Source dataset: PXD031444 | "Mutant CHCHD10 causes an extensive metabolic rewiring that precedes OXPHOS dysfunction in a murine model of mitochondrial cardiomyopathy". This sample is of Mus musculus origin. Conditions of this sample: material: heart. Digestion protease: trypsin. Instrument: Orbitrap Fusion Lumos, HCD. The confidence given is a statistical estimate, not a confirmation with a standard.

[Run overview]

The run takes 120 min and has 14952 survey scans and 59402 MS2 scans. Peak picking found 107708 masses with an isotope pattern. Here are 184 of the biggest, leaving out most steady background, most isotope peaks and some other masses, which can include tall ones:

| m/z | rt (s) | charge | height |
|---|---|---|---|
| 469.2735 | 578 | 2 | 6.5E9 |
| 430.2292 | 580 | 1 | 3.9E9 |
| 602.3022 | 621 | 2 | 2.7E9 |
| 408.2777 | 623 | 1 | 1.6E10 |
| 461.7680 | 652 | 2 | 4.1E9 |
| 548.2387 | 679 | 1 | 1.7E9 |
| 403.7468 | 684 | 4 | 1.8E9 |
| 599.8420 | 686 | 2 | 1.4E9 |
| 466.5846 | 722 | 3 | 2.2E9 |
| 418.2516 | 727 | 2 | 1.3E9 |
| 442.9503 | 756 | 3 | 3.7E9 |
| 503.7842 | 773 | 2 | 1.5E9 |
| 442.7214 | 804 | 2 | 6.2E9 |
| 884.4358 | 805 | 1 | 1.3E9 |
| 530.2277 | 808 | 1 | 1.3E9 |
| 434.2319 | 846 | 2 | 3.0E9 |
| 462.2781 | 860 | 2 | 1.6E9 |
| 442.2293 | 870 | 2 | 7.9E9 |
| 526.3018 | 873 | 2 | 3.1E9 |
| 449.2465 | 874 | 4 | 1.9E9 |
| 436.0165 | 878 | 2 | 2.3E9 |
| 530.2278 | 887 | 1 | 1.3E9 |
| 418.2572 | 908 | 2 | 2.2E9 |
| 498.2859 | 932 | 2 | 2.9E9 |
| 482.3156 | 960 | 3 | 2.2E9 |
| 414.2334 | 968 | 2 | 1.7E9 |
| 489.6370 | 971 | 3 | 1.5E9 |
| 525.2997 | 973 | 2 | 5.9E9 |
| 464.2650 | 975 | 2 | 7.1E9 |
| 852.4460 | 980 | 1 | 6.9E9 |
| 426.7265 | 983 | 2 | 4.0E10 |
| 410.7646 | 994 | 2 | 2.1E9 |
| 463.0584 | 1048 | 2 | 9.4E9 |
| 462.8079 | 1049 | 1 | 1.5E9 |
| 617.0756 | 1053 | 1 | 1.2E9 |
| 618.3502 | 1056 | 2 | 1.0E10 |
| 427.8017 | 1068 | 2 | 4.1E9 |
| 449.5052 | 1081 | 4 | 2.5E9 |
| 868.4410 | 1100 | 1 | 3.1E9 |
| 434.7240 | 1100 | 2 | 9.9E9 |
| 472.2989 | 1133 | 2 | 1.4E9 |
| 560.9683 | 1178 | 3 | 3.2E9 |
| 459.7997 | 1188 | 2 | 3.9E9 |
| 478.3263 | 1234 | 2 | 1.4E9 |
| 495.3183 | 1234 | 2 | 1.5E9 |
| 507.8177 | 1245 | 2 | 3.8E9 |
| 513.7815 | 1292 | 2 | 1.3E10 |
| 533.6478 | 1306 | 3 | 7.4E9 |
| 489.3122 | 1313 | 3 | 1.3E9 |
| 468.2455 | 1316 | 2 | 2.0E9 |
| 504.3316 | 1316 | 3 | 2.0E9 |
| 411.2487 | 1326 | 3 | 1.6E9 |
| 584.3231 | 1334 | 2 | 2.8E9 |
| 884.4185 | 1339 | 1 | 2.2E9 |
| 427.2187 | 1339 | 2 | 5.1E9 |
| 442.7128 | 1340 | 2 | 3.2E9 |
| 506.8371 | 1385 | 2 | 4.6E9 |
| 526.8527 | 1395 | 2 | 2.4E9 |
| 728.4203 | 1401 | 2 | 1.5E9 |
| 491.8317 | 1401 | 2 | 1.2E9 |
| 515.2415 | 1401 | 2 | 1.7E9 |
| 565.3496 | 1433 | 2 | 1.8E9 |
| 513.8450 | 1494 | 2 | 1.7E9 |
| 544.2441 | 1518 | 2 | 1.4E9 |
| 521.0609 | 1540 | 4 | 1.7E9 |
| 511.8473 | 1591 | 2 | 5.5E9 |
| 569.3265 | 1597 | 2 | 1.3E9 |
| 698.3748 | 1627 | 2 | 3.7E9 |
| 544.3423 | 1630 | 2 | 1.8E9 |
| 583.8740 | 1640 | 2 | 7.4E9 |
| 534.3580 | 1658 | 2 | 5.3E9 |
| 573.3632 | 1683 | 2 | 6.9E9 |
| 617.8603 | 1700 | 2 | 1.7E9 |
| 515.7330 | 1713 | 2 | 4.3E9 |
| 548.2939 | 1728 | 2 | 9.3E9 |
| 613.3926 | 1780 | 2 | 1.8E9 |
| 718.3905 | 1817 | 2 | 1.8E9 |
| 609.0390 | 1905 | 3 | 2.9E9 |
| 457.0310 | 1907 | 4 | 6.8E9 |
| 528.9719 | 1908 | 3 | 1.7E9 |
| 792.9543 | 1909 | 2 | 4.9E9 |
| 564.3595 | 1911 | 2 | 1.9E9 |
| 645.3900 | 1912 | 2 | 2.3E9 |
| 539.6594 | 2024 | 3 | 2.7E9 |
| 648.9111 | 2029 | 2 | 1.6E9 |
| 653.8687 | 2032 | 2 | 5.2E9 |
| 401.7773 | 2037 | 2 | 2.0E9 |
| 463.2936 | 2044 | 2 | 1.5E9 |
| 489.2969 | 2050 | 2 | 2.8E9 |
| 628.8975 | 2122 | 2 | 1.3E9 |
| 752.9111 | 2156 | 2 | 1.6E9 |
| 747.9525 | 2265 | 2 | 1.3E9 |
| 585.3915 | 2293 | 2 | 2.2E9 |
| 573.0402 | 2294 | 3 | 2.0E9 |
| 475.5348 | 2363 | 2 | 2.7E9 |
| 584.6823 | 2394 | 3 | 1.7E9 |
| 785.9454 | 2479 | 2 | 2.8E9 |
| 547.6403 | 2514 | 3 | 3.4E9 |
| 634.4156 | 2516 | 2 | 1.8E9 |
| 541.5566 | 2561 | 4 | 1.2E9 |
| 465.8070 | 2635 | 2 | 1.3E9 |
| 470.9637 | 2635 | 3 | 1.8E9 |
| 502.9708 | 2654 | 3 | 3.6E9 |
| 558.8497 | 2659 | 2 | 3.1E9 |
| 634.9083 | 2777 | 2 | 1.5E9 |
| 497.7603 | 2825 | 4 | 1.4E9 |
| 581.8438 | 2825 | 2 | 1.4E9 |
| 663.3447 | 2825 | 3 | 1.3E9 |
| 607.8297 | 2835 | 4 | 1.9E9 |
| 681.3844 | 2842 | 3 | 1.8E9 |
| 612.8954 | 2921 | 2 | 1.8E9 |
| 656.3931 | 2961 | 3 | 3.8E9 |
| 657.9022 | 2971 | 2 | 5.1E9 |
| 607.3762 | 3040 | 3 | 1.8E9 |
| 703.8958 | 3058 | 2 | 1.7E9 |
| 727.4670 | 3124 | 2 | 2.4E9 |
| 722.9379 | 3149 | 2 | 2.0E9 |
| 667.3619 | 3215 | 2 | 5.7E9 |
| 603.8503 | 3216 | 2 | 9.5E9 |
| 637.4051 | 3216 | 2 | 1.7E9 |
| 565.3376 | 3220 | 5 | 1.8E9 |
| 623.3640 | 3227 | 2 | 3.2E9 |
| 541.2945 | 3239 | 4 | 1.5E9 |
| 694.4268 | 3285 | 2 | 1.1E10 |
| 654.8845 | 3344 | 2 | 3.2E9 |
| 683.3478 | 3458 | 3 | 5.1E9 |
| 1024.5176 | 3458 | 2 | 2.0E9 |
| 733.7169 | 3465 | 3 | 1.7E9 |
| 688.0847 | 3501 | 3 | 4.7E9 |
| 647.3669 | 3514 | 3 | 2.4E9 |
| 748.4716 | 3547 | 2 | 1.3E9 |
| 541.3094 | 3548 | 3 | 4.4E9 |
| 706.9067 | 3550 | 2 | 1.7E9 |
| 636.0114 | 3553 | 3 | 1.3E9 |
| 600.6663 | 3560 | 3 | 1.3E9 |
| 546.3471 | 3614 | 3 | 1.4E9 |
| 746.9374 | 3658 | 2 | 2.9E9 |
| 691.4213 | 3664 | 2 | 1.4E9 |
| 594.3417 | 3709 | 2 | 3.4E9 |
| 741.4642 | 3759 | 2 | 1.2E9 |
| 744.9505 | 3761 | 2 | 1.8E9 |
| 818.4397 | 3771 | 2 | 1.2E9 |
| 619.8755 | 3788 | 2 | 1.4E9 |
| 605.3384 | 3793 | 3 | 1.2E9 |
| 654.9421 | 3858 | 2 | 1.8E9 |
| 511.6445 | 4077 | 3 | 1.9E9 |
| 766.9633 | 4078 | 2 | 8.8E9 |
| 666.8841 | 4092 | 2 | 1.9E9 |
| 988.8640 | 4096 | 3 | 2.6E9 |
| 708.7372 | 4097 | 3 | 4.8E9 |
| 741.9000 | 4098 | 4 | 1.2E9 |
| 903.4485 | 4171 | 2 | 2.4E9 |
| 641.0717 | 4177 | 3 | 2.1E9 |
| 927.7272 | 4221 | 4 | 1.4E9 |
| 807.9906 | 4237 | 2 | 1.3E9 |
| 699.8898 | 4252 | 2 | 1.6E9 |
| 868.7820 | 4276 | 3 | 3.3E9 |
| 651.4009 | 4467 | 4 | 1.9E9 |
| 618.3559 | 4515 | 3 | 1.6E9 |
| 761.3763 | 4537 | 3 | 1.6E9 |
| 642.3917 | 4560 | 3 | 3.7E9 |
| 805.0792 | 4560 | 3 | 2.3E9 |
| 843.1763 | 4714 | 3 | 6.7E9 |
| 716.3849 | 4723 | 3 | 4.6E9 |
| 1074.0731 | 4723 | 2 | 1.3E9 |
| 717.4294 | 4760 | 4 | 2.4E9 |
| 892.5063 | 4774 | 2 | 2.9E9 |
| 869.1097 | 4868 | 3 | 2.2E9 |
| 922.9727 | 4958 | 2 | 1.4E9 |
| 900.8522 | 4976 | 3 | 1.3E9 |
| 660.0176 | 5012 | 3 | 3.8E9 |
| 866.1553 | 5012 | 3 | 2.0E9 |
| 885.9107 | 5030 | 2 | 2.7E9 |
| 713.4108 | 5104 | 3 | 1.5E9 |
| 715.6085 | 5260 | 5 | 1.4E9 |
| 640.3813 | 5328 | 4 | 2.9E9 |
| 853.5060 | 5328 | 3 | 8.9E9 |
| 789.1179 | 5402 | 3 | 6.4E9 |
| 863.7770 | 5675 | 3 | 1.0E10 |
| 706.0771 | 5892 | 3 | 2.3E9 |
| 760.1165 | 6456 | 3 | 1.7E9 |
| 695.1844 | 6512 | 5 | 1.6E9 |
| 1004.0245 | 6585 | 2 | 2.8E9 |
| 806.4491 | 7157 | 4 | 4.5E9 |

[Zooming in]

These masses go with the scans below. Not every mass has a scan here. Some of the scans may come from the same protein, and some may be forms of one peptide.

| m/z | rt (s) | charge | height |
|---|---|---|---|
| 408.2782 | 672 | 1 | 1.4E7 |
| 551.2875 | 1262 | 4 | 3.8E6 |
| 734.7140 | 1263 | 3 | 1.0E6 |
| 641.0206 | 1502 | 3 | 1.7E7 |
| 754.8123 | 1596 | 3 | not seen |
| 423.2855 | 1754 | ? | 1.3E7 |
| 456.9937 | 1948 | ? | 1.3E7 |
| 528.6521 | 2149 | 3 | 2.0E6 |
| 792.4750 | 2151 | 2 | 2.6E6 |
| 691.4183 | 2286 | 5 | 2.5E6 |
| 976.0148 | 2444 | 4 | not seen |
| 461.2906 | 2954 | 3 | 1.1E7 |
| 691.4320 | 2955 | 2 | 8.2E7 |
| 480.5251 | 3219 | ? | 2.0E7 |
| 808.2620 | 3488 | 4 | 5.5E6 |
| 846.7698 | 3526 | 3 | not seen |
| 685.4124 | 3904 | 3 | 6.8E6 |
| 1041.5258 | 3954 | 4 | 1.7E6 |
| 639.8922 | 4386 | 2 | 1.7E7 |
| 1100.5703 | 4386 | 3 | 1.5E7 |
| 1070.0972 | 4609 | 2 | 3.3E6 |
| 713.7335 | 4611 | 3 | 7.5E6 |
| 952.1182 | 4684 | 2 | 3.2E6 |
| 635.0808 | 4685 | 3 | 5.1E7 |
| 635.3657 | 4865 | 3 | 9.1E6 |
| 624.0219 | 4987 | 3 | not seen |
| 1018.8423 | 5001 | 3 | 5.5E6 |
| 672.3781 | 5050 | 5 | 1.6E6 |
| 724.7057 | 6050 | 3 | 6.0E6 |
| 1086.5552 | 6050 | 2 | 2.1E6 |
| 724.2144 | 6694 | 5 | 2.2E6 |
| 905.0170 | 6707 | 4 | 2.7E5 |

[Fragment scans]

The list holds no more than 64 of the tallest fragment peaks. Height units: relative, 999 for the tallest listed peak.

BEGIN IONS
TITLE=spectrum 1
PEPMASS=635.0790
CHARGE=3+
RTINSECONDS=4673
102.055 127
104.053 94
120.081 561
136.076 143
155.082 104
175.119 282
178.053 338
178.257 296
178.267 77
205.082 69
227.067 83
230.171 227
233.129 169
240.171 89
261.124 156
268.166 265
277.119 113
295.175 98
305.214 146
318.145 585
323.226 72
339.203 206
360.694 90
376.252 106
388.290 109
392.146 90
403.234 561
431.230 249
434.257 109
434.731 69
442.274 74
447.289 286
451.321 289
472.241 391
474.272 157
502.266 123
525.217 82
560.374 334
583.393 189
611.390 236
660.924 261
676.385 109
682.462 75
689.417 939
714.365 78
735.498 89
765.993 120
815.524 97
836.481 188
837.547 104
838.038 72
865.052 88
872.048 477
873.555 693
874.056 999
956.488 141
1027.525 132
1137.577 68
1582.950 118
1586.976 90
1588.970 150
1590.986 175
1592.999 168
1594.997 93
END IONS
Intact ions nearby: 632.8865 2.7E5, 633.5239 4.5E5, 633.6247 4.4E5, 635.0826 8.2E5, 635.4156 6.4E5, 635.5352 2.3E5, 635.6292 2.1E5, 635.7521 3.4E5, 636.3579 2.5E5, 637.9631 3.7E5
Proposed peptide: [+304.2071]-ELELK[+304.2071]VPLVVR
ID confidence: 0.90
Source protein: Succinate--CoA ligase [GDP-forming] subunit beta, mitochondrial (Suclg2, Q9Z2I8)
What each peak is: 175.119 y(1) +R, 583.393 y(5), 682.462 y(6) +V, 735.498 y(10)²⁺, 434.257 b(1) +[+304.2071]-E, 676.385 b(3) +LE, 611.390 b(5)²⁺ +LK[+304.2071], 660.924 b(6)²⁺ +V, 765.993 b(8)²⁺ +PL, 815.524 b(9)²⁺ +V, 102.055 imm(E), 305.214 whole tag

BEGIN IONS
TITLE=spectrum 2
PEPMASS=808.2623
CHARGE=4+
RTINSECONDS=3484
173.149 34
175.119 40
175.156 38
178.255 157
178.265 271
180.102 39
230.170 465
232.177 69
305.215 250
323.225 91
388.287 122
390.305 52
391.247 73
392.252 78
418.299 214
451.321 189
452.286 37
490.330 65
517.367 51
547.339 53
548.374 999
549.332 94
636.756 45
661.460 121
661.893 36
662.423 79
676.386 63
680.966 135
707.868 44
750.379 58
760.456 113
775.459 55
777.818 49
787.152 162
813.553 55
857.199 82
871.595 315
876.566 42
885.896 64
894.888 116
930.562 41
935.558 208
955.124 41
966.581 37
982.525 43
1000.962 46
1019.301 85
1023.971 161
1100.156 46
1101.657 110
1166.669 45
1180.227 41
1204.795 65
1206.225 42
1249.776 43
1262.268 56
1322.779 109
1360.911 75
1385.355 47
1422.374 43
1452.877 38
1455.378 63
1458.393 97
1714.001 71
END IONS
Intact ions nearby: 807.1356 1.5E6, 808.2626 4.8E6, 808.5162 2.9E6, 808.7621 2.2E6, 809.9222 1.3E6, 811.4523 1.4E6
Proposed peptide: [+304.2071]-LEEVK[+304.2071]DK[+304.2071]DGK[+304.2071]PLLPK[+304.2071]
ID confidence: 0.99
Source protein: Calpastatin (Cast, P51125)
What each peak is: 451.321 y(1) +K[+304.2071], 548.374 y(2) +P, 661.460 y(3) +L, 871.595 y(5) +PL, 1360.911 y(7) +GK[+304.2071], 680.966 y(7)²⁺, 636.756 y(9)³⁺ +K[+304.2071]D, 418.299 b(1) +[+304.2071]-L, 547.339 b(2) +E, 676.386 b(3) +E, 775.459 b(4) +V, 1322.779 b(6) +K[+304.2071]D, 661.893 b(6)²⁺, 935.558 b(8)²⁺ +K[+304.2071]D, 1180.227 b(10)²⁺ +GK[+304.2071], 787.152 b(10)³⁺, 857.199 b(12)³⁺ +PL, 894.888 b(13)³⁺ +L, 390.305 a(1), 490.330 internal GK[+304.2071], 305.215 whole tag

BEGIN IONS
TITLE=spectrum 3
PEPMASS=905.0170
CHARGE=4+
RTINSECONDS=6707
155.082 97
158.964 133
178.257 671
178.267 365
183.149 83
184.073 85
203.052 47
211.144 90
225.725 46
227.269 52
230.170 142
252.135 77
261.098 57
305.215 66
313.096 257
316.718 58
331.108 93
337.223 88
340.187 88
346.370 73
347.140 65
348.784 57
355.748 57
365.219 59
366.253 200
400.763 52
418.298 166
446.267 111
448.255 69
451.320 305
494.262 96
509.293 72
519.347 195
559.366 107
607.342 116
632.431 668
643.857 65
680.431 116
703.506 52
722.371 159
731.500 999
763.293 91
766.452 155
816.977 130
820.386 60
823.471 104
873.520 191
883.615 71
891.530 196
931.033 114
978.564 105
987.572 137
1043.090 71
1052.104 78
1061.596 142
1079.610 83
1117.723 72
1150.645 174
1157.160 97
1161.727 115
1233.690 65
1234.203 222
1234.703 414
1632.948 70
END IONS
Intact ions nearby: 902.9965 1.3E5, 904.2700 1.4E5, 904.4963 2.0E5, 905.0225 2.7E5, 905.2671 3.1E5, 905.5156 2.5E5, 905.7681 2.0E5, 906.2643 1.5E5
Proposed peptide: [+304.2071]-LTLVC[+57.0215]STAPGPLELDLTGDLESFK[+304.2071]K[+304.2071]
ID confidence: 0.99
Source protein: Rho GDP-dissociation inhibitor 1 (Arhgdia, Q99PT1)
What each peak is: 451.320 y(1) +K[+304.2071], 883.615 y(2) +K[+304.2071], 1117.723 y(4) +SF, 559.366 y(4)²⁺, 680.431 y(6)²⁺ +LE, 766.452 y(8)²⁺ +GD, 1632.948 y(9) +T, 816.977 y(9)²⁺, 873.520 y(10)²⁺ +L, 931.033 y(11)²⁺ +D, 987.572 y(12)²⁺ +L, 1052.104 y(13)²⁺ +E, 1157.160 y(15)²⁺ +PL, 1234.203 y(17)²⁺ +PG, 418.298 b(1) +[+304.2071]-L, 519.347 b(2) +T, 632.431 b(3) +L, 731.500 b(4) +V, 891.530 b(5) +C[+57.0215], 978.564 b(6) +S, 1079.610 b(7) +T, 1150.645 b(8) +A, 1043.090 y(13)-H2O²⁺, 1061.596 b(7)-H2O, 703.506 a(4), 155.082 internal PG, 183.149 internal PL-CO, 211.144 internal PL, 252.135 internal PGP, 340.187 internal PLE, 347.140 internal VC[+57.0215]S, 365.219 internal PGPL, 494.262 internal PGPLE, 607.342 internal PGPLEL, 305.215 whole tag, 1234.703 y(17)²⁺ isotope

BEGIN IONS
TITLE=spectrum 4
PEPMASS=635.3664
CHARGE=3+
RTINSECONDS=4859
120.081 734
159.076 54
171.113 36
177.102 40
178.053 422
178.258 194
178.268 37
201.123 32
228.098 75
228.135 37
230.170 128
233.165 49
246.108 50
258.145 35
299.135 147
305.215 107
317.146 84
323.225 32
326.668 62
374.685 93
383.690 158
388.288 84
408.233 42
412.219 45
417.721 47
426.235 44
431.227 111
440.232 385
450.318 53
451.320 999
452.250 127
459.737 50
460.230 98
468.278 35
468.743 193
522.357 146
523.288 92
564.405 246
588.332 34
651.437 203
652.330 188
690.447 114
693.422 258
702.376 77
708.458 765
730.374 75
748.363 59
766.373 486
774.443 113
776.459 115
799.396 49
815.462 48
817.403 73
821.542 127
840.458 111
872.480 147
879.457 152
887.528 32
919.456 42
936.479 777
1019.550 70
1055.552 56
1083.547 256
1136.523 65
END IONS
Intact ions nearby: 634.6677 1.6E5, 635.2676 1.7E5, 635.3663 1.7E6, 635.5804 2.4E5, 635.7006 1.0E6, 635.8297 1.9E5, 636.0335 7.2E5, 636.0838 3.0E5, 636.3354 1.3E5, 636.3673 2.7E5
Proposed peptide: [+304.2071]-M[+15.9949]AENLGFLGSLK[+304.2071]
ID confidence: 0.99
Source protein: Succinate--CoA ligase [GDP-forming] subunit beta, mitochondrial (Suclg2, Q9Z2I8)
What each peak is: 451.320 y(1) +K[+304.2071], 564.405 y(2) +L, 651.437 y(3) +S, 708.458 y(4) +G, 821.542 y(5) +L, 452.250 b(1) +[+304.2071]-M[+15.9949], 523.288 b(2) +A, 652.330 b(3) +E, 766.373 b(4) +N, 879.457 b(5) +L, 936.479 b(6) +G, 1083.547 b(7) +F, 690.447 y(4)-H2O, 588.332 b(3)-CH4SO, 702.376 b(4)-CH4SO, 748.363 b(4)-H2O, 815.462 b(5)-CH4SO, 872.480 b(6)-CH4SO, 919.456 b(6)-NH3, 1019.550 b(7)-CH4SO, 1055.552 a(7), 171.113 internal LG, 201.123 internal SL, 228.135 internal NL, 258.145 internal LGS, 120.081 imm(F), 305.215 whole tag

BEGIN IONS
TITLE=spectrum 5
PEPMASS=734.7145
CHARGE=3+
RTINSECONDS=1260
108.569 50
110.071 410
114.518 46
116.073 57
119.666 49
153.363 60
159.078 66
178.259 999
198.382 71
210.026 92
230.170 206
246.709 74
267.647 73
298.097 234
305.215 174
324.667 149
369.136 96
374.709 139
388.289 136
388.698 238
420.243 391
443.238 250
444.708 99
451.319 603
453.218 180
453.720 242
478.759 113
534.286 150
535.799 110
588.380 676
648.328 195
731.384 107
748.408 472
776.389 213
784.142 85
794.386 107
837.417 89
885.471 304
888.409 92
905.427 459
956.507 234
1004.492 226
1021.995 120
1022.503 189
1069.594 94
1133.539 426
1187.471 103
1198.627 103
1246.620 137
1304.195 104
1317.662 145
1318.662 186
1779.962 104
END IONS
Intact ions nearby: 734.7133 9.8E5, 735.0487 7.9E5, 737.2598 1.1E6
Proposed peptide: [+304.2071]-N[+0.9840]GGNQEVEIAHC[+57.0215]HK[+304.2071]
ID confidence: 0.99
Source protein: cAMP-dependent protein kinase type II-alpha regulatory subunit (Prkar2a, P12367)
What each peak is: 451.319 y(1) +K[+304.2071], 588.380 y(2) +H, 748.408 y(3) +C[+57.0215], 374.709 y(3)²⁺, 885.471 y(4) +H, 443.238 y(4)²⁺, 956.507 y(5) +A, 478.759 y(5)²⁺, 1069.594 y(6) +I, 1198.627 y(7) +E, 420.243 b(1) +[+304.2071]-N[+0.9840], 534.286 b(3) +GG, 648.328 b(4) +N, 776.389 b(5) +Q, 905.427 b(6) +E, 1004.492 b(7) +V, 1133.539 b(8) +E, 1246.620 b(9) +I, 1317.662 b(10) +A, 731.384 y(3)-NH3, 888.409 b(6)-NH3, 298.097 internal HC[+57.0215], 369.136 internal AHC[+57.0215], 110.071 imm(H), 305.215 whole tag, 1318.662 b(10) isotope

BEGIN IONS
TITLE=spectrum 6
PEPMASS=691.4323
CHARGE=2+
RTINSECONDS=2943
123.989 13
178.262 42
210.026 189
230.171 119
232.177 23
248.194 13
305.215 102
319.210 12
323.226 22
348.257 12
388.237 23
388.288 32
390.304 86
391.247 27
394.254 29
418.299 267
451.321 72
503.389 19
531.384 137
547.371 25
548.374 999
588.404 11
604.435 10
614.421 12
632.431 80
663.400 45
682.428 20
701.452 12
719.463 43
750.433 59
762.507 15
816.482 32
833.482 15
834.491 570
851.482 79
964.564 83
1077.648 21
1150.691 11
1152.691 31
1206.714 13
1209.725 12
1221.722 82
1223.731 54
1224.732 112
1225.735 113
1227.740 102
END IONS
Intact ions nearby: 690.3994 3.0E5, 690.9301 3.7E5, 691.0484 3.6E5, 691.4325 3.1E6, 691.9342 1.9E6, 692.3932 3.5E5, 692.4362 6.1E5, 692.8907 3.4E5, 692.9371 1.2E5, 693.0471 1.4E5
Proposed peptide: [+304.2071]-LLTSDPK[+304.2071]
ID confidence: 0.99
Source protein: Succinate--CoA ligase [GDP-forming] subunit beta, mitochondrial (Suclg2, Q9Z2I8)
What each peak is: 451.321 y(1) +K[+304.2071], 548.374 y(2) +P, 663.400 y(3) +D, 750.433 y(4) +S, 851.482 y(5) +T, 964.564 y(6) +L, 418.299 b(1) +[+304.2071]-L, 531.384 b(2) +L, 632.431 b(3) +T, 719.463 b(4) +S, 834.491 b(5) +D, 614.421 b(3)-H2O, 701.452 b(4)-H2O, 816.482 b(5)-H2O, 390.304 a(1), 503.389 a(2), 604.435 a(3), 682.428 precursor-H2O²⁺, 305.215 whole tag

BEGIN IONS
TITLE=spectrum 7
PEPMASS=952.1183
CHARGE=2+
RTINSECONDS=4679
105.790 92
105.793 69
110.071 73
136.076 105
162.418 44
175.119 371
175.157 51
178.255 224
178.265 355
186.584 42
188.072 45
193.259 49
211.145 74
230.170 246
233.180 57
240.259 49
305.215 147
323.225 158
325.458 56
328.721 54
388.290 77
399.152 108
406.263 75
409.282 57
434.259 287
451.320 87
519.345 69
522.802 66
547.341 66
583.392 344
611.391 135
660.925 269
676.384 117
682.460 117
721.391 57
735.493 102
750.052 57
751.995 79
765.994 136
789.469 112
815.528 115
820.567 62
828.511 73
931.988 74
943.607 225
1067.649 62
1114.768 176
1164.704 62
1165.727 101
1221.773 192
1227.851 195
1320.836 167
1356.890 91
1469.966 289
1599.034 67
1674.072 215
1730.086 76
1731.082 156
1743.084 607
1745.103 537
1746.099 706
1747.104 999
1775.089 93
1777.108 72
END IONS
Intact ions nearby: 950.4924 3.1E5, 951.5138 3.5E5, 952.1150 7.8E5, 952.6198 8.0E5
Same neutral mass as scan 1, in a different charge state and at about the same time. The peaks in common include that scan's b(5)²⁺, b(6)²⁺, b(8)²⁺, b(9)²⁺, y(1), y(5), y(6) and y(10)²⁺.
Proposed peptide: [+304.2071]-ELELK[+304.2071]VPLVVR
ID confidence: 0.99
Source protein: Succinate--CoA ligase [GDP-forming] subunit beta, mitochondrial (Suclg2, Q9Z2I8)
What each peak is: 175.119 y(1) +R, 583.392 y(5), 682.460 y(6) +V, 1114.768 y(7) +K[+304.2071], 1227.851 y(8) +L, 1356.890 y(9) +E, 1469.966 y(10) +L, 735.493 y(10)²⁺, 434.259 b(1) +[+304.2071]-E, 547.341 b(2) +L, 676.384 b(3) +E, 789.469 b(4) +L, 1221.773 b(5) +K[+304.2071], 611.391 b(5)²⁺, 1320.836 b(6) +V, 660.925 b(6)²⁺, 765.994 b(8)²⁺ +PL, 815.528 b(9)²⁺ +V, 406.263 a(1), 519.345 a(2), 943.607 precursor-NH3²⁺, 409.282 internal VPLV, 305.215 whole tag

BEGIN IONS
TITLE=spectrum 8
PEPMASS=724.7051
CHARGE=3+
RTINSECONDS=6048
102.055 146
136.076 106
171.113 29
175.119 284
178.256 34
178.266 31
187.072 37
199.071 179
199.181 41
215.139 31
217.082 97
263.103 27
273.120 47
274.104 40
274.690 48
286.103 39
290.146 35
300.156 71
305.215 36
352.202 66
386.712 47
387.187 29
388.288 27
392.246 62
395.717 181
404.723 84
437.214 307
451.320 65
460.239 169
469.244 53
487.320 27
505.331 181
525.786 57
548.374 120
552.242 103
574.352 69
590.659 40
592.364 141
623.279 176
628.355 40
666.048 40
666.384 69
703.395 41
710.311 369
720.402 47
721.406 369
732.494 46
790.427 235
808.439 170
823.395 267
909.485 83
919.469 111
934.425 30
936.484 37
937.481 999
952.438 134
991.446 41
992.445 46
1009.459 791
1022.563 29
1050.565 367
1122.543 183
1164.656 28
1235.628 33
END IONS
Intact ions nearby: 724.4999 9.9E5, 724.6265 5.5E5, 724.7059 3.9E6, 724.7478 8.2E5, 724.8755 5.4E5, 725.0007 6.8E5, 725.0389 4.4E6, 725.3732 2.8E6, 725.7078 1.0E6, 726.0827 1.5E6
Proposed peptide: [+304.2071]-SLSESELIGELSADFDR
ID confidence: 0.99
Source protein: Calpastatin (Cast, P51125)
What each peak is: 175.119 y(1) +R, 290.146 y(2) +D, 437.214 y(3) +F, 552.242 y(4) +D, 623.279 y(5) +A, 710.311 y(6) +S, 823.395 y(7) +L, 952.438 y(8) +E, 1009.459 y(9) +G, 1122.543 y(10) +I, 1235.628 y(11) +L, 392.246 b(1) +[+304.2071]-S, 505.331 b(2) +L, 592.364 b(3) +S, 721.406 b(4) +E, 808.439 b(5) +S, 937.481 b(6) +E, 1050.565 b(7) +L, 273.120 y(2)-NH3, 934.425 y(8)-H2O, 991.446 y(9)-H2O, 487.320 b(2)-H2O, 574.352 b(3)-H2O, 703.395 b(4)-H2O, 790.427 b(5)-H2O, 919.469 b(6)-H2O, 909.485 a(6), 1022.563 a(7), 171.113 internal IG, 187.072 internal GE, 199.071 internal SE-H2O, 217.082 internal SE, 263.103 internal DF, 274.104 internal SAD, 300.156 internal IGE, 387.187 internal GELS, 102.055 imm(E), 305.215 whole tag, 992.445 y(9)-H2O isotope

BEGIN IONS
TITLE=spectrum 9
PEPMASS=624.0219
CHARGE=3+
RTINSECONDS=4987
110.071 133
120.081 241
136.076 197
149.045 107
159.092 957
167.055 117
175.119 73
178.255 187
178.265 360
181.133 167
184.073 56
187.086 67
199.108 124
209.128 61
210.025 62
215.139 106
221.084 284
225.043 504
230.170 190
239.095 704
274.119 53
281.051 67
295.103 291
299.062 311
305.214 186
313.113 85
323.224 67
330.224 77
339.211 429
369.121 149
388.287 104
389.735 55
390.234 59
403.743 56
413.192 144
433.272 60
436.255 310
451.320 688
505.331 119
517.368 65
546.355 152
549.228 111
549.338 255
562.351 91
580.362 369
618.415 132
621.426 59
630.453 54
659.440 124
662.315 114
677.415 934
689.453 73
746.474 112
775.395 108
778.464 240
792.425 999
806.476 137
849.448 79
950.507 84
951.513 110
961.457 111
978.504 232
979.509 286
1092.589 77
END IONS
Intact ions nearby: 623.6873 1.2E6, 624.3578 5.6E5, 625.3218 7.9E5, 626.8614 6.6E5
Proposed peptide: [+304.2071]-MLQDWITPEK[+304.2071] selected as M+1
ID confidence: 0.99
Source protein: Glutamyl aminopeptidase (Enpep, P16406)
What each peak is: 451.320 y(1) +K[+304.2071], 580.362 y(2) +E, 677.415 y(3) +P, 339.211 y(3)²⁺, 778.464 y(4) +T, 389.735 y(4)²⁺, 436.255 b(1) +[+304.2071]-M, 549.338 b(2) +L, 792.425 b(4) +QD, 978.504 b(5) +W, 562.351 y(2)-H2O, 775.395 b(4)-NH3, 950.507 a(5), 199.108 internal TP, 215.139 internal IT, 159.092 imm(W), 305.214 whole tag, 390.234 y(4)²⁺ isotope, 951.513 a(5) isotope, 979.509 b(5) isotope

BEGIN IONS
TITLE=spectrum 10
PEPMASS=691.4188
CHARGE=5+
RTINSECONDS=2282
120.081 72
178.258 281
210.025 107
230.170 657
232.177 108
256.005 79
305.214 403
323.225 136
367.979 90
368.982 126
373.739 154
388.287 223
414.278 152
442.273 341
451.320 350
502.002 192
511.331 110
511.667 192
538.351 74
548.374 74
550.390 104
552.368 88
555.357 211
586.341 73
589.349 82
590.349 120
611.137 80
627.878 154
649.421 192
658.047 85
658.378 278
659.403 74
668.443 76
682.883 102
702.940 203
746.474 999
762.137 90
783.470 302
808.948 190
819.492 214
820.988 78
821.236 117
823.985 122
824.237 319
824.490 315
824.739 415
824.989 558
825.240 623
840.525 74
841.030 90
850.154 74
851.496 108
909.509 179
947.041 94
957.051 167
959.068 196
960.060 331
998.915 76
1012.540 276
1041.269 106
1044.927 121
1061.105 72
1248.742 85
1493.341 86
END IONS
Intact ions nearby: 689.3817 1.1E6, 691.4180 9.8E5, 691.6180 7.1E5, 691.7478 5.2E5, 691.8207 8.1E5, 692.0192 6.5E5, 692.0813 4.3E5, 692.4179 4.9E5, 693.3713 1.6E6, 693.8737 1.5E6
Proposed peptide: [+304.2071]-HLLDNDGK[+304.2071]DK[+304.2071]PEK[+304.2071]PPTK[+304.2071]
ID confidence: 0.99
Source protein: Calpastatin (Cast, P51125)
What each peak is: 451.320 y(1) +K[+304.2071], 552.368 y(2) +T, 649.421 y(3) +P, 746.474 y(4) +P, 373.739 y(4)²⁺, 702.940 y(7)²⁺ +PEK[+304.2071], 442.273 b(1) +[+304.2071]-H, 555.357 b(2) +L, 668.443 b(3) +L, 783.470 b(4) +D, 1012.540 b(6) +ND, 808.948 b(9)²⁺ +GK[+304.2071]D, 414.278 a(1), 659.403 internal K[+304.2071]PE, 305.214 whole tag

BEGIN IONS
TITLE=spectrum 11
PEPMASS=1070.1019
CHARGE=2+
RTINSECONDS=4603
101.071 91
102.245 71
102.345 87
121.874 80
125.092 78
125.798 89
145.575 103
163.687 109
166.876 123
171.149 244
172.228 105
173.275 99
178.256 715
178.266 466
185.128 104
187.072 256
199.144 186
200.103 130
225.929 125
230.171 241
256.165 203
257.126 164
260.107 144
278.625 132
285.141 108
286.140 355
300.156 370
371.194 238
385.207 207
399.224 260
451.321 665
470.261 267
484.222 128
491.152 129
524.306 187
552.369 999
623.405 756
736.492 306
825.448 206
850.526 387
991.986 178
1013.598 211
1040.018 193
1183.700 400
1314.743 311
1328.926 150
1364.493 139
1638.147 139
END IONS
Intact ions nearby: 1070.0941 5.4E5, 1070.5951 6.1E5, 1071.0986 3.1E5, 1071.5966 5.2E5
Proposed peptide: VVGELAQQMIGYNLATK[+304.2071]
ID confidence: 0.90
Source protein: Succinate--CoA ligase [GDP-forming] subunit beta, mitochondrial (Suclg2, Q9Z2I8)
What each peak is: 451.321 y(1) +K[+304.2071], 552.369 y(2) +T, 623.405 y(3) +A, 736.492 y(4) +L, 850.526 y(5) +N, 1013.598 y(6) +Y, 1183.700 y(8) +IG, 1314.743 y(9) +M, 199.144 b(2) +VV, 256.165 b(3) +G, 385.207 b(4) +E, 825.448 b(8), 171.149 a(2), 185.128 internal LA, 187.072 internal GE, 200.103 internal AQ, 257.126 internal QQ, 260.107 internal QM, 286.140 internal VGE, 300.156 internal GEL, 371.194 internal GELA, 399.224 internal VGEL, 101.071 imm(Q)

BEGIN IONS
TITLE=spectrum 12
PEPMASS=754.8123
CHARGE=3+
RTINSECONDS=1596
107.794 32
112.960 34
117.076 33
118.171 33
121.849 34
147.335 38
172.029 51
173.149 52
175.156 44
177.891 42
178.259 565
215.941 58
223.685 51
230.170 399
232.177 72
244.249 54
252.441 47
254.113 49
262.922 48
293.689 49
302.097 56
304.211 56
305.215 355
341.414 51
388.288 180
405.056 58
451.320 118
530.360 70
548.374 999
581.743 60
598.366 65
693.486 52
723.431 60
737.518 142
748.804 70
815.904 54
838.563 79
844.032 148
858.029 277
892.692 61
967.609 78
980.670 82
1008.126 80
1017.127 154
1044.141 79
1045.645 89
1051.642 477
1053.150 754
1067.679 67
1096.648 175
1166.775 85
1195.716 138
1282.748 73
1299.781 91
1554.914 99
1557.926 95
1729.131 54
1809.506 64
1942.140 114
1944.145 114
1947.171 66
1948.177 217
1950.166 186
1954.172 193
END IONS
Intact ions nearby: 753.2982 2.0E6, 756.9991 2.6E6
Proposed peptide: [+304.2071]-K[+304.2071]TEEVSK[+304.2071]PK[+304.2071]
ID confidence: 0.99
Source protein: Calpastatin (Cast, P51125)
What each peak is: 451.320 y(1) +K[+304.2071], 548.374 y(2) +P, 980.670 y(3) +K[+304.2071], 1166.775 y(5) +VS, 737.518 b(1) +[+304.2071]-K[+304.2071], 838.563 b(2) +T, 967.609 b(3) +E, 1096.648 b(4) +E, 1195.716 b(5) +V, 598.366 b(5)²⁺, 1282.748 b(6) +S, 858.029 b(7)²⁺ +K[+304.2071], 530.360 y(2)-H2O, 748.804 precursor-H2O³⁺, 305.215 whole tag

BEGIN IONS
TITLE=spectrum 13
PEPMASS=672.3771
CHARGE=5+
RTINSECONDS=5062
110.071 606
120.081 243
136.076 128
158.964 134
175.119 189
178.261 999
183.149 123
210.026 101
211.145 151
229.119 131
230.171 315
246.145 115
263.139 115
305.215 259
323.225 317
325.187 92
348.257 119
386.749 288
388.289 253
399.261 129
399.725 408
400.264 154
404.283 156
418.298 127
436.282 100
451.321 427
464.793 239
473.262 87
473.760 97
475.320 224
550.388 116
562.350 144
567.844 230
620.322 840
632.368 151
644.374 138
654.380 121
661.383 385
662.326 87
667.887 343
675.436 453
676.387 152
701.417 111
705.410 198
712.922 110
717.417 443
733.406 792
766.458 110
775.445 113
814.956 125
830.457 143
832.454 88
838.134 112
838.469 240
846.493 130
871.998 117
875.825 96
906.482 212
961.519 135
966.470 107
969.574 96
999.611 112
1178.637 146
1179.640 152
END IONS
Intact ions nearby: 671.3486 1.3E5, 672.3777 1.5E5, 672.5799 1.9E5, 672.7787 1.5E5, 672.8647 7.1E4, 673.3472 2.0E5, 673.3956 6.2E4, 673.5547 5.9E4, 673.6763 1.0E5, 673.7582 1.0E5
Proposed peptide: [+304.2071]-EEGIIDSSDK[+304.2071]EIVAEAERLDVK[+304.2071]
ID confidence: 0.99
Source protein: Eukaryotic translation initiation factor 5 (Eif5, P59325)
What each peak is: 451.321 y(1) +K[+304.2071], 550.388 y(2) +V, 567.844 y(7)²⁺, 632.368 y(8)²⁺ +E, 667.887 y(9)²⁺ +A, 717.417 y(10)²⁺ +V, 838.134 y(17)³⁺, 875.825 y(18)³⁺ +I, 620.322 b(3) +[+304.2071]-EEG, 733.406 b(4) +I, 846.493 b(5) +I, 961.519 b(6) +D, 906.482 b(11)²⁺, 705.410 a(4), 675.436 internal K[+304.2071]EI, 305.215 whole tag, 838.469 y(17)³⁺ isotope

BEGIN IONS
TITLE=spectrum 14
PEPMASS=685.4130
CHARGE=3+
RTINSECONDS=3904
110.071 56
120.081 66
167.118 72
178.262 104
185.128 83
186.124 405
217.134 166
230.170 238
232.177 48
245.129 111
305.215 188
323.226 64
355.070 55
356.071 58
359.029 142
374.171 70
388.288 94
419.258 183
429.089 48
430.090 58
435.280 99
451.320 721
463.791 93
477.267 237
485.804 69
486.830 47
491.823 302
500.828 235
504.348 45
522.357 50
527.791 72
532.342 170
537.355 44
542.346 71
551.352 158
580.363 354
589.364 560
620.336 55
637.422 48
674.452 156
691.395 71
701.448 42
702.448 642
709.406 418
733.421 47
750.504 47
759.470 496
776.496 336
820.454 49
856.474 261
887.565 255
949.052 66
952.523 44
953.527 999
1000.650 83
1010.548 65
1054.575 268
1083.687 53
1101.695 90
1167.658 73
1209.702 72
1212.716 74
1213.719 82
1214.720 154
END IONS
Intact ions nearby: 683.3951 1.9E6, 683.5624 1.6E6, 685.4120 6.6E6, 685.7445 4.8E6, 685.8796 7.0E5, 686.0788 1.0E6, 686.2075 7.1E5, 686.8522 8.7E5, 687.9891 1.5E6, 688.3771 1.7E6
Proposed peptide: unassigned

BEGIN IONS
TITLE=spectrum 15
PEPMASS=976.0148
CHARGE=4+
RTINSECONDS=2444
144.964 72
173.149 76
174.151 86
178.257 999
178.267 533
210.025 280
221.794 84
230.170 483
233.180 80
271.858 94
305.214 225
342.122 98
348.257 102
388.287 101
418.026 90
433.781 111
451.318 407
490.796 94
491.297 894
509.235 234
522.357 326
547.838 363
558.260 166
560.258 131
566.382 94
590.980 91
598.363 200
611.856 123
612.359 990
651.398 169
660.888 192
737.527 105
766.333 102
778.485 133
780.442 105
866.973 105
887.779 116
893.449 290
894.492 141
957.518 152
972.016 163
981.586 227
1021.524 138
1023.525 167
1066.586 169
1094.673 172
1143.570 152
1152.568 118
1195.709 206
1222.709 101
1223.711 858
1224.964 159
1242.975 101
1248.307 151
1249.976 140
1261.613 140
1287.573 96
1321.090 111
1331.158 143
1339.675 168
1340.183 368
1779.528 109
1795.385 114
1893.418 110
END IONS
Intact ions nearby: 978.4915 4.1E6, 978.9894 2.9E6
Proposed peptide: [+304.2071]-K[+304.2071]EDLEPPAQDQEAK[+304.2071]EQEENEEAK[+304.2071]
ID confidence: 0.99
Source protein: Gamma-synuclein (Sncg, Q9Z0F7)
What each peak is: 451.318 y(1) +K[+304.2071], 522.357 y(2) +A, 651.398 y(3) +E, 780.442 y(4) +E, 894.492 y(5) +N, 1023.525 y(6) +E, 1152.568 y(7) +E, 1021.524 y(12)²⁺, 1339.675 y(18)²⁺, 893.449 y(18)³⁺, 433.781 b(2)²⁺ +[+304.2071]-K[+304.2071]E, 981.586 b(3) +D, 491.297 b(3)²⁺, 1094.673 b(4) +L, 547.838 b(4)²⁺, 1223.711 b(5) +E, 612.359 b(5)²⁺, 660.888 b(6)²⁺ +P, 1331.158 y(18)-NH3²⁺, 1195.709 a(5), 509.235 internal PPAQD, 305.214 whole tag, 1340.183 y(18)²⁺ isotope

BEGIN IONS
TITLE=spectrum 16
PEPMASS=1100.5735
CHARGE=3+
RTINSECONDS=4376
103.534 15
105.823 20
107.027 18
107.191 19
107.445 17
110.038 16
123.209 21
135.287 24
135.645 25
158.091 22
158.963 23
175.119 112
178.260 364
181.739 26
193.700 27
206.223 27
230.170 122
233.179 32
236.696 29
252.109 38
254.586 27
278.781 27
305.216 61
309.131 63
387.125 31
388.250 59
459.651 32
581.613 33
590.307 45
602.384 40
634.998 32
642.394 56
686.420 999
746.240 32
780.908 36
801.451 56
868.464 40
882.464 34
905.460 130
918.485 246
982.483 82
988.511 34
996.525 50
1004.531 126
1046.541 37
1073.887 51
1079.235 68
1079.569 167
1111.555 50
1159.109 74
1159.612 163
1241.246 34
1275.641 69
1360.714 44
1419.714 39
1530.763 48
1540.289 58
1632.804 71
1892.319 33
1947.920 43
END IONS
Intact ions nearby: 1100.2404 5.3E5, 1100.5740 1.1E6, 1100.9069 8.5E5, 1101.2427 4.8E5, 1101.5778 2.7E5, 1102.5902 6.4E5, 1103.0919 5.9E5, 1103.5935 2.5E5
Proposed peptide: not identified

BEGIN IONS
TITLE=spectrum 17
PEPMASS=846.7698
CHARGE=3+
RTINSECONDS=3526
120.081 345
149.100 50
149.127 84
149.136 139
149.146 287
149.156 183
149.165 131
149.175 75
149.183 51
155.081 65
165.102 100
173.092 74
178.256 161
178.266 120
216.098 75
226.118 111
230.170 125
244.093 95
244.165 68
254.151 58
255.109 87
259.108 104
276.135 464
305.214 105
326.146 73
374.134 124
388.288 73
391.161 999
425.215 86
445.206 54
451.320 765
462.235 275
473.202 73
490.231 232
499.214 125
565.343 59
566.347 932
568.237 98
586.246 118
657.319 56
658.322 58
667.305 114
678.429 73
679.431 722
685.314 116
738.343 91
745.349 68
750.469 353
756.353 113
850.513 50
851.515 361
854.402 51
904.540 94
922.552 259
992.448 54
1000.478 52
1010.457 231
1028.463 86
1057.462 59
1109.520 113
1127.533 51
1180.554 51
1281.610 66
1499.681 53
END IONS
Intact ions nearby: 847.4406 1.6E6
Proposed peptide: FQDVPSAGGESVAGGGTVATALDK[+304.2071]
ID confidence: 0.90
Source protein: Calpastatin (Cast, P51125)
What each peak is: 451.320 y(1) +K[+304.2071], 566.347 y(2) +D, 679.431 y(3) +L, 750.469 y(4) +A, 851.515 y(5) +T, 922.552 y(6) +A, 276.135 b(2) +FQ, 391.161 b(3) +D, 490.231 b(4) +V, 745.349 b(7) +PSA, 904.540 y(6)-H2O, 259.108 b(2)-NH3, 374.134 b(3)-NH3, 473.202 b(4)-NH3, 1057.462 b(11)-H2O, 1499.681 b(17)-H2O, 462.235 a(4), 155.081 internal AT-H2O, 173.092 internal AT, 216.098 internal SAG, 244.093 internal QD, 499.214 internal PSAGGE, 120.081 imm(F), 305.214 whole tag

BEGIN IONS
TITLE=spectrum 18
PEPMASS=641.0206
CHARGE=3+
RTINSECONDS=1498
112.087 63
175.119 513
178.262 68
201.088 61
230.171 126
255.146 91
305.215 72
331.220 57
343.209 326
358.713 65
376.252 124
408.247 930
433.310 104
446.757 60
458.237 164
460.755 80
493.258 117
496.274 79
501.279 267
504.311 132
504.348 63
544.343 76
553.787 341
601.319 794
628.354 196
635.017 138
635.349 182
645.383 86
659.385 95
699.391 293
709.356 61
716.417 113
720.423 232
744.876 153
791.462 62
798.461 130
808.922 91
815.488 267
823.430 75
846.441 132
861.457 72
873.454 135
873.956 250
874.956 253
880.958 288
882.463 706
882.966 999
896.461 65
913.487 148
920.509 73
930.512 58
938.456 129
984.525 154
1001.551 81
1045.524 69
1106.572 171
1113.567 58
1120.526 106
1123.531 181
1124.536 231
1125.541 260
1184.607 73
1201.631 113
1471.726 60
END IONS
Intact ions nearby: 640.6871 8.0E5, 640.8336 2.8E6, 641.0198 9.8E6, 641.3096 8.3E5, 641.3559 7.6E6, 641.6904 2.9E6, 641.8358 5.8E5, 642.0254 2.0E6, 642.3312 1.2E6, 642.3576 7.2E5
Proposed peptide: none found

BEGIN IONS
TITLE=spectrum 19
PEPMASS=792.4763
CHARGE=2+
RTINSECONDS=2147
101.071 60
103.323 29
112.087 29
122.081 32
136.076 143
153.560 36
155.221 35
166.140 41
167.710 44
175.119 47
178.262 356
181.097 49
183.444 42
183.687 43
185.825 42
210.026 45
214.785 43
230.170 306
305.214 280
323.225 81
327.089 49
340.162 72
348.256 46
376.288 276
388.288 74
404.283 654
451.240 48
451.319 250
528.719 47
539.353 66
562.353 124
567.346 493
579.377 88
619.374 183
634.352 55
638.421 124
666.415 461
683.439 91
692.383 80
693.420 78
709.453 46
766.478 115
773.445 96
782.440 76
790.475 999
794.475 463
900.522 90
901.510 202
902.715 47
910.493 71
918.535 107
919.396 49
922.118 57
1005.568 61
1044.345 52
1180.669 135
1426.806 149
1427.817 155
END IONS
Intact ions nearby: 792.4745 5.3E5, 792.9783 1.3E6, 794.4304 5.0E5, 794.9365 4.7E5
Proposed peptide: [+304.2071]-VYVQPNQK[+304.2071]
ID confidence: 0.99
Source protein: Glutamyl aminopeptidase (Enpep, P16406)
What each peak is: 451.319 y(1) +K[+304.2071], 579.377 y(2) +Q, 693.420 y(3) +N, 790.475 y(4) +P, 918.535 y(5) +Q, 1180.669 y(7) +YV, 404.283 b(1) +[+304.2071]-V, 567.346 b(2) +Y, 666.415 b(3) +V, 794.475 b(4) +Q, 1005.568 b(6) +PN, 562.353 y(2)-NH3, 773.445 y(4)-NH3, 901.510 y(5)-NH3, 376.288 a(1), 539.353 a(2), 638.421 a(3), 766.478 a(4), 340.162 internal QPN, 101.071 imm(Q), 136.076 imm(Y), 305.214 whole tag

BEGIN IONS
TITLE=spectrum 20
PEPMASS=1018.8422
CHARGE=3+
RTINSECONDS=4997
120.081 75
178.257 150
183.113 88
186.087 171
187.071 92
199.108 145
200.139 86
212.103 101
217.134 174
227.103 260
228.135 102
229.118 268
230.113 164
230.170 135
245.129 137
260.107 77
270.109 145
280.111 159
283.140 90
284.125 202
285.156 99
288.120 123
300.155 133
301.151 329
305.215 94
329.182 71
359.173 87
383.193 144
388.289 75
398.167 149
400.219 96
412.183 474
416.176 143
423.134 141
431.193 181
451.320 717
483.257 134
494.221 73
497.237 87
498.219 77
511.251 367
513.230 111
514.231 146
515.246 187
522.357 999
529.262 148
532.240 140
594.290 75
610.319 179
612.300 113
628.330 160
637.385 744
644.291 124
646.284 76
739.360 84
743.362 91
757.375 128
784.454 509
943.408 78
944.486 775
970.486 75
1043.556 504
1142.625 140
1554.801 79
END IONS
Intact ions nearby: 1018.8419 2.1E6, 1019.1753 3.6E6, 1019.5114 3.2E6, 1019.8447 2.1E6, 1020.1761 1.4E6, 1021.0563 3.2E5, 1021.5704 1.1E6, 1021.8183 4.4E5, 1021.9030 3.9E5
Proposed peptide: IDATQVEVNPFGETPEGQVVC[+57.0215]FDAK[+304.2071]
ID confidence: 0.99
Source protein: Succinate--CoA ligase [GDP-forming] subunit beta, mitochondrial (Suclg2, Q9Z2I8)
What each peak is: 451.320 y(1) +K[+304.2071], 522.357 y(2) +A, 637.385 y(3) +D, 784.454 y(4) +F, 944.486 y(5) +C[+57.0215], 1043.556 y(6) +V, 1142.625 y(7) +V, 229.118 b(2) +ID, 300.155 b(3) +A, 529.262 b(5) +TQ, 628.330 b(6) +V, 757.375 b(7) +E, 970.486 b(9) +VN, 383.193 b(4)-H2O, 511.251 b(5)-H2O, 610.319 b(6)-H2O, 739.360 b(7)-H2O, 186.087 internal GQ, 187.071 internal DA, 199.108 internal TP, 200.139 internal QV-CO, 212.103 internal NP, 217.134 internal PF-CO, 227.103 internal PE, 228.135 internal QV, 230.113 internal TQ, 245.129 internal PF, 260.107 internal VC[+57.0215], 270.109 internal DAT-H2O, 283.140 internal ATQ-H2O, 284.125 internal PEG, 285.156 internal GQV, 288.120 internal DAT, 301.151 internal ATQ, 329.182 internal TQV, 359.173 internal NPF, 400.219 internal ATQV, 412.183 internal PEGQ, 416.176 internal DATQ, 423.134 internal C[+57.0215]FD, 431.193 internal PFGE, 532.240 internal PFGET, 120.081 imm(F), 305.215 whole tag

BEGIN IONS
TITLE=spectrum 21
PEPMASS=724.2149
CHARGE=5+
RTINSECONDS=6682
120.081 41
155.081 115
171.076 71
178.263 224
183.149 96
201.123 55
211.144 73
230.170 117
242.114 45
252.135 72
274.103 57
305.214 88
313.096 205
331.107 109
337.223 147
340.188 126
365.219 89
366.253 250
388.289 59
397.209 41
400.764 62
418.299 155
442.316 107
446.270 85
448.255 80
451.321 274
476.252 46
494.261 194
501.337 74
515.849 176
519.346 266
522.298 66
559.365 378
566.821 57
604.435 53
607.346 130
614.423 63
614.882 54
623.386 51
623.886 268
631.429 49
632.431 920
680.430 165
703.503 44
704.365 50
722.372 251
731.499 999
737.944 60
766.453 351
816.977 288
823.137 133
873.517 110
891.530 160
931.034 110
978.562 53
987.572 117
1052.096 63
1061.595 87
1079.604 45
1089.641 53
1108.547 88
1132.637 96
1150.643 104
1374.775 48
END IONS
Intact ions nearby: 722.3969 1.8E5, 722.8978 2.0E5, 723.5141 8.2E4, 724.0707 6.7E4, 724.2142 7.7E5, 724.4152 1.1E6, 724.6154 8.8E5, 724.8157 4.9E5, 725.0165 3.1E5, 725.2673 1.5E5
Same neutral mass as scan 3, in a different charge state and at about the same time. Shared peaks include scan 3's y(4)²⁺, y(6)²⁺, y(8)²⁺, y(9)²⁺, y(10)²⁺, y(11)²⁺, y(12)²⁺ and y(13)²⁺.
Proposed peptide: [+304.2071]-LTLVC[+57.0215]STAPGPLELDLTGDLESFK[+304.2071]K[+304.2071]
ID confidence: 0.99
Source protein: Rho GDP-dissociation inhibitor 1 (Arhgdia, Q99PT1)
What each peak is: 451.321 y(1) +K[+304.2071], 442.316 y(2)²⁺ +K[+304.2071], 515.849 y(3)²⁺ +F, 559.365 y(4)²⁺ +S, 623.886 y(5)²⁺ +E, 680.430 y(6)²⁺ +L, 737.944 y(7)²⁺ +D, 766.453 y(8)²⁺ +G, 816.977 y(9)²⁺ +T, 873.517 y(10)²⁺ +L, 931.034 y(11)²⁺ +D, 987.572 y(12)²⁺ +L, 1052.096 y(13)²⁺ +E, 823.137 y(17)³⁺, 418.299 b(1) +[+304.2071]-L, 519.346 b(2) +T, 632.431 b(3) +L, 731.499 b(4) +V, 891.530 b(5) +C[+57.0215], 978.562 b(6) +S, 1079.604 b(7) +T, 1150.643 b(8) +A, 614.882 y(5)-H2O²⁺, 501.337 b(2)-H2O, 614.423 b(3)-H2O, 1061.595 b(7)-H2O, 1132.637 b(8)-H2O, 604.435 a(3), 703.503 a(4), 155.081 internal PG, 183.149 internal PL-CO, 211.144 internal PL, 252.135 internal PGP, 274.103 internal TGD, 340.188 internal PLE, 365.219 internal PGPL, 397.209 internal GPLE, 494.261 internal PGPLE, 607.346 internal PGPLEL, 120.081 imm(F), 305.214 whole tag

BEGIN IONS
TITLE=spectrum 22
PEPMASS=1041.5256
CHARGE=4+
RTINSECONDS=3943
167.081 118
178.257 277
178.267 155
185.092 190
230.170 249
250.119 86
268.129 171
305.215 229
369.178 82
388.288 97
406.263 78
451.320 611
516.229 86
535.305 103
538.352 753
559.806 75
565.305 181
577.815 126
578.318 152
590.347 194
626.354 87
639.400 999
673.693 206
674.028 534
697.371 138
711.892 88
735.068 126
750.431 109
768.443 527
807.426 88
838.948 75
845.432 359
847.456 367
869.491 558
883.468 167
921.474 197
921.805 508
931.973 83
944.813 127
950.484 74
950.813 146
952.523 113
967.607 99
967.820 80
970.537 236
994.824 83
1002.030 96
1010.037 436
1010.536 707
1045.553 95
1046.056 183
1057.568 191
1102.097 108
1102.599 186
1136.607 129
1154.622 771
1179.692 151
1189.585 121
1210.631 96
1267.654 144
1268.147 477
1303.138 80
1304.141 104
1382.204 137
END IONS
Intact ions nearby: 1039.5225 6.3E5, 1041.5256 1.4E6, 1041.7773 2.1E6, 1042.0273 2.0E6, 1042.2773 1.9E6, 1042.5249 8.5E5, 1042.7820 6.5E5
Proposed peptide: [+304.2071]-TEK[+304.2071]PDQDRDPIDALSEDLDSC[+57.0215]PSTTETSK[+304.2071]
ID confidence: 0.99
Source protein: Calpastatin (Cast, P51125)
What each peak is: 451.320 y(1) +K[+304.2071], 538.352 y(2) +S, 639.400 y(3) +T, 768.443 y(4) +E, 869.491 y(5) +T, 970.537 y(6) +T, 1057.568 y(7) +S, 1154.622 y(8) +P, 577.815 y(8)²⁺, 406.263 b(1) +[+304.2071]-T, 535.305 b(2) +E, 967.607 b(3) +K[+304.2071], 1179.692 b(5) +PD, 590.347 b(5)²⁺, 711.892 b(7)²⁺ +QD, 847.456 b(9)²⁺ +RD, 565.305 b(9)³⁺, 952.523 b(11)²⁺ +PI, 1010.037 b(12)²⁺ +D, 673.693 b(12)³⁺, 1045.553 b(13)²⁺ +A, 697.371 b(13)³⁺, 1102.097 b(14)²⁺ +L, 735.068 b(14)³⁺, 1267.654 b(17)²⁺ +SED, 845.432 b(17)³⁺, 921.474 b(19)³⁺ +LD, 950.484 b(20)³⁺ +S, 750.431 y(4)-H2O, 1136.607 y(8)-H2O, 838.948 b(9)-NH3²⁺, 167.081 internal PS-H2O, 185.092 internal PS, 516.229 internal PSTTE, 305.215 whole tag, 578.318 y(8)²⁺ isotope, 921.805 b(19)³⁺ isotope, 950.813 b(20)³⁺ isotope, 1010.536 b(12)²⁺ isotope, 1046.056 b(13)²⁺ isotope, 1102.599 b(14)²⁺ isotope

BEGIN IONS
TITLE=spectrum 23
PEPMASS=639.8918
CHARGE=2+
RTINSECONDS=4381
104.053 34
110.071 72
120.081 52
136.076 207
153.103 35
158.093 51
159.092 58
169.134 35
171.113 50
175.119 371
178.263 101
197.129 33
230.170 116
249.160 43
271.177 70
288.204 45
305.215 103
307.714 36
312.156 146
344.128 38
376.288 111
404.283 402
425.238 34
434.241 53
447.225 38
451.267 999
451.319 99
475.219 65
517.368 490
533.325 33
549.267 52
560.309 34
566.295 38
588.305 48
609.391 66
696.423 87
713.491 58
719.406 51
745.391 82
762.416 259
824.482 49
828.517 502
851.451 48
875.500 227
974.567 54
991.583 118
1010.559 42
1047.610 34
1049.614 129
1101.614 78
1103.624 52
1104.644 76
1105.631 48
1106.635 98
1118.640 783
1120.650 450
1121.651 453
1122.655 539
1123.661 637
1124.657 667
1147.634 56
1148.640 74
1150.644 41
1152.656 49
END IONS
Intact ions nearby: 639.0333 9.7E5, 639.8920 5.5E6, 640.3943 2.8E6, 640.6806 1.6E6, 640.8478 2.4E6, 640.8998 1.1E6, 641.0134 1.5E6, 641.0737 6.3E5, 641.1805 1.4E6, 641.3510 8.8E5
Proposed peptide: [+304.2071]-VLPVDYLR
ID confidence: 0.99
Source protein: L-threonine aldolase (Tha1, Q6XPS7)
What each peak is: 175.119 y(1) +R, 288.204 y(2) +L, 451.267 y(3) +Y, 566.295 y(4) +D, 762.416 y(6) +PV, 875.500 y(7) +L, 404.283 b(1) +[+304.2071]-V, 517.368 b(2) +L, 713.491 b(4) +PV, 828.517 b(5) +D, 991.583 b(6) +Y, 158.093 y(1)-NH3, 271.177 y(2)-NH3, 434.241 y(3)-NH3, 549.267 y(4)-NH3, 745.391 y(6)-NH3, 376.288 a(1), 169.134 internal PV-CO, 197.129 internal PV, 312.156 internal PVD, 425.238 internal LPVD, 475.219 internal PVDY, 588.305 internal PVDYL, 136.076 imm(Y), 305.215 whole tag

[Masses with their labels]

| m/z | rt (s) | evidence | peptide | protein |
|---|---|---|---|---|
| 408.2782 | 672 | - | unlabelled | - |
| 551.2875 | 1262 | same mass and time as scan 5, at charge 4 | [+304.2071]-N[+0.9840]GGNQEVEIAHC[+57.0215]HK[+304.2071] | Prkar2a |
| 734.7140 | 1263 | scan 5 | [+304.2071]-N[+0.9840]GGNQEVEIAHC[+57.0215]HK[+304.2071] | Prkar2a |
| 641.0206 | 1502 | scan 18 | unlabelled | - |
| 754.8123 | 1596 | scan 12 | [+304.2071]-K[+304.2071]TEEVSK[+304.2071]PK[+304.2071] | Cast |
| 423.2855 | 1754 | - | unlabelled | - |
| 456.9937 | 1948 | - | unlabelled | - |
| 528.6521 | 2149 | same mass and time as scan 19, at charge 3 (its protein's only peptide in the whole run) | [+304.2071]-VYVQPNQK[+304.2071] | Enpep (rests on one peptide) |
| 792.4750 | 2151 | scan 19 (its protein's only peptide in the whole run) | [+304.2071]-VYVQPNQK[+304.2071] | Enpep (rests on one peptide) |
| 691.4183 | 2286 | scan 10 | [+304.2071]-HLLDNDGK[+304.2071]DK[+304.2071]PEK[+304.2071]PPTK[+304.2071] | Cast |
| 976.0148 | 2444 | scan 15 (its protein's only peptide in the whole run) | [+304.2071]-K[+304.2071]EDLEPPAQDQEAK[+304.2071]EQEENEEAK[+304.2071] | Sncg (rests on one peptide) |
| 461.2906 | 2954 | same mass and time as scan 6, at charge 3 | [+304.2071]-LLTSDPK[+304.2071] | Suclg2 |
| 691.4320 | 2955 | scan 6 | [+304.2071]-LLTSDPK[+304.2071] | Suclg2 |
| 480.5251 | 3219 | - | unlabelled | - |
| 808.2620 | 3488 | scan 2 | [+304.2071]-LEEVK[+304.2071]DK[+304.2071]DGK[+304.2071]PLLPK[+304.2071] | Cast |
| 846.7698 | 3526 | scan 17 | FQDVPSAGGESVAGGGTVATALDK[+304.2071] | Cast |
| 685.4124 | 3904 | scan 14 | unlabelled | - |
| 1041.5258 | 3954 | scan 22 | [+304.2071]-TEK[+304.2071]PDQDRDPIDALSEDLDSC[+57.0215]PSTTETSK[+304.2071] | Cast |
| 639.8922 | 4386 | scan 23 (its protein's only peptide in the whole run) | [+304.2071]-VLPVDYLR | Tha1 (rests on one peptide) |
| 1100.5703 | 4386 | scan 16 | unlabelled | - |
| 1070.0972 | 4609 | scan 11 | VVGELAQQMIGYNLATK[+304.2071] | Suclg2 |
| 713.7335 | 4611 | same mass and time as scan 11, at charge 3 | VVGELAQQMIGYNLATK[+304.2071] | Suclg2 |
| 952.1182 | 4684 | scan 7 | [+304.2071]-ELELK[+304.2071]VPLVVR | Suclg2 |
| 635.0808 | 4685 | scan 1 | [+304.2071]-ELELK[+304.2071]VPLVVR | Suclg2 |
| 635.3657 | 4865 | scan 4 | [+304.2071]-M[+15.9949]AENLGFLGSLK[+304.2071] | Suclg2 |
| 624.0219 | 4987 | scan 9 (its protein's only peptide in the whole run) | [+304.2071]-MLQDWITPEK[+304.2071] selected as M+1 | Enpep (rests on one peptide) |
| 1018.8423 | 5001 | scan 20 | IDATQVEVNPFGETPEGQVVC[+57.0215]FDAK[+304.2071] | Suclg2 |
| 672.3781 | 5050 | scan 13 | [+304.2071]-EEGIIDSSDK[+304.2071]EIVAEAERLDVK[+304.2071] | Eif5 |
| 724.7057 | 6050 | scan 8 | [+304.2071]-SLSESELIGELSADFDR | Cast |
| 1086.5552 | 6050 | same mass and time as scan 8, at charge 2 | [+304.2071]-SLSESELIGELSADFDR | Cast |
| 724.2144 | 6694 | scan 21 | [+304.2071]-LTLVC[+57.0215]STAPGPLELDLTGDLESFK[+304.2071]K[+304.2071] | Arhgdia |
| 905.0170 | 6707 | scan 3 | [+304.2071]-LTLVC[+57.0215]STAPGPLELDLTGDLESFK[+304.2071]K[+304.2071] | Arhgdia |

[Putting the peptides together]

- Scans 1, 4, 6, 7, 11 and 20: 5 peptides of Succinate--CoA ligase [GDP-forming] subunit beta, mitochondrial (Suclg2, Q9Z2I8). These scans cover residues 113-129, 208-219, 236-260, 349-355 and 383-393 of its 433 residues.
- Scans 2, 8, 10, 12, 17 and 22: 6 peptides of Calpastatin (Cast, P51125). These scans cover residues 181-204, 442-458, 561-575, 698-714, 716-744 and 772-780 of its 788 residues.
- Scans 9 and 19: 2 peptides of Glutamyl aminopeptidase (Enpep, P16406). These scans cover residues 301-308 and 480-489 of its 945 residues.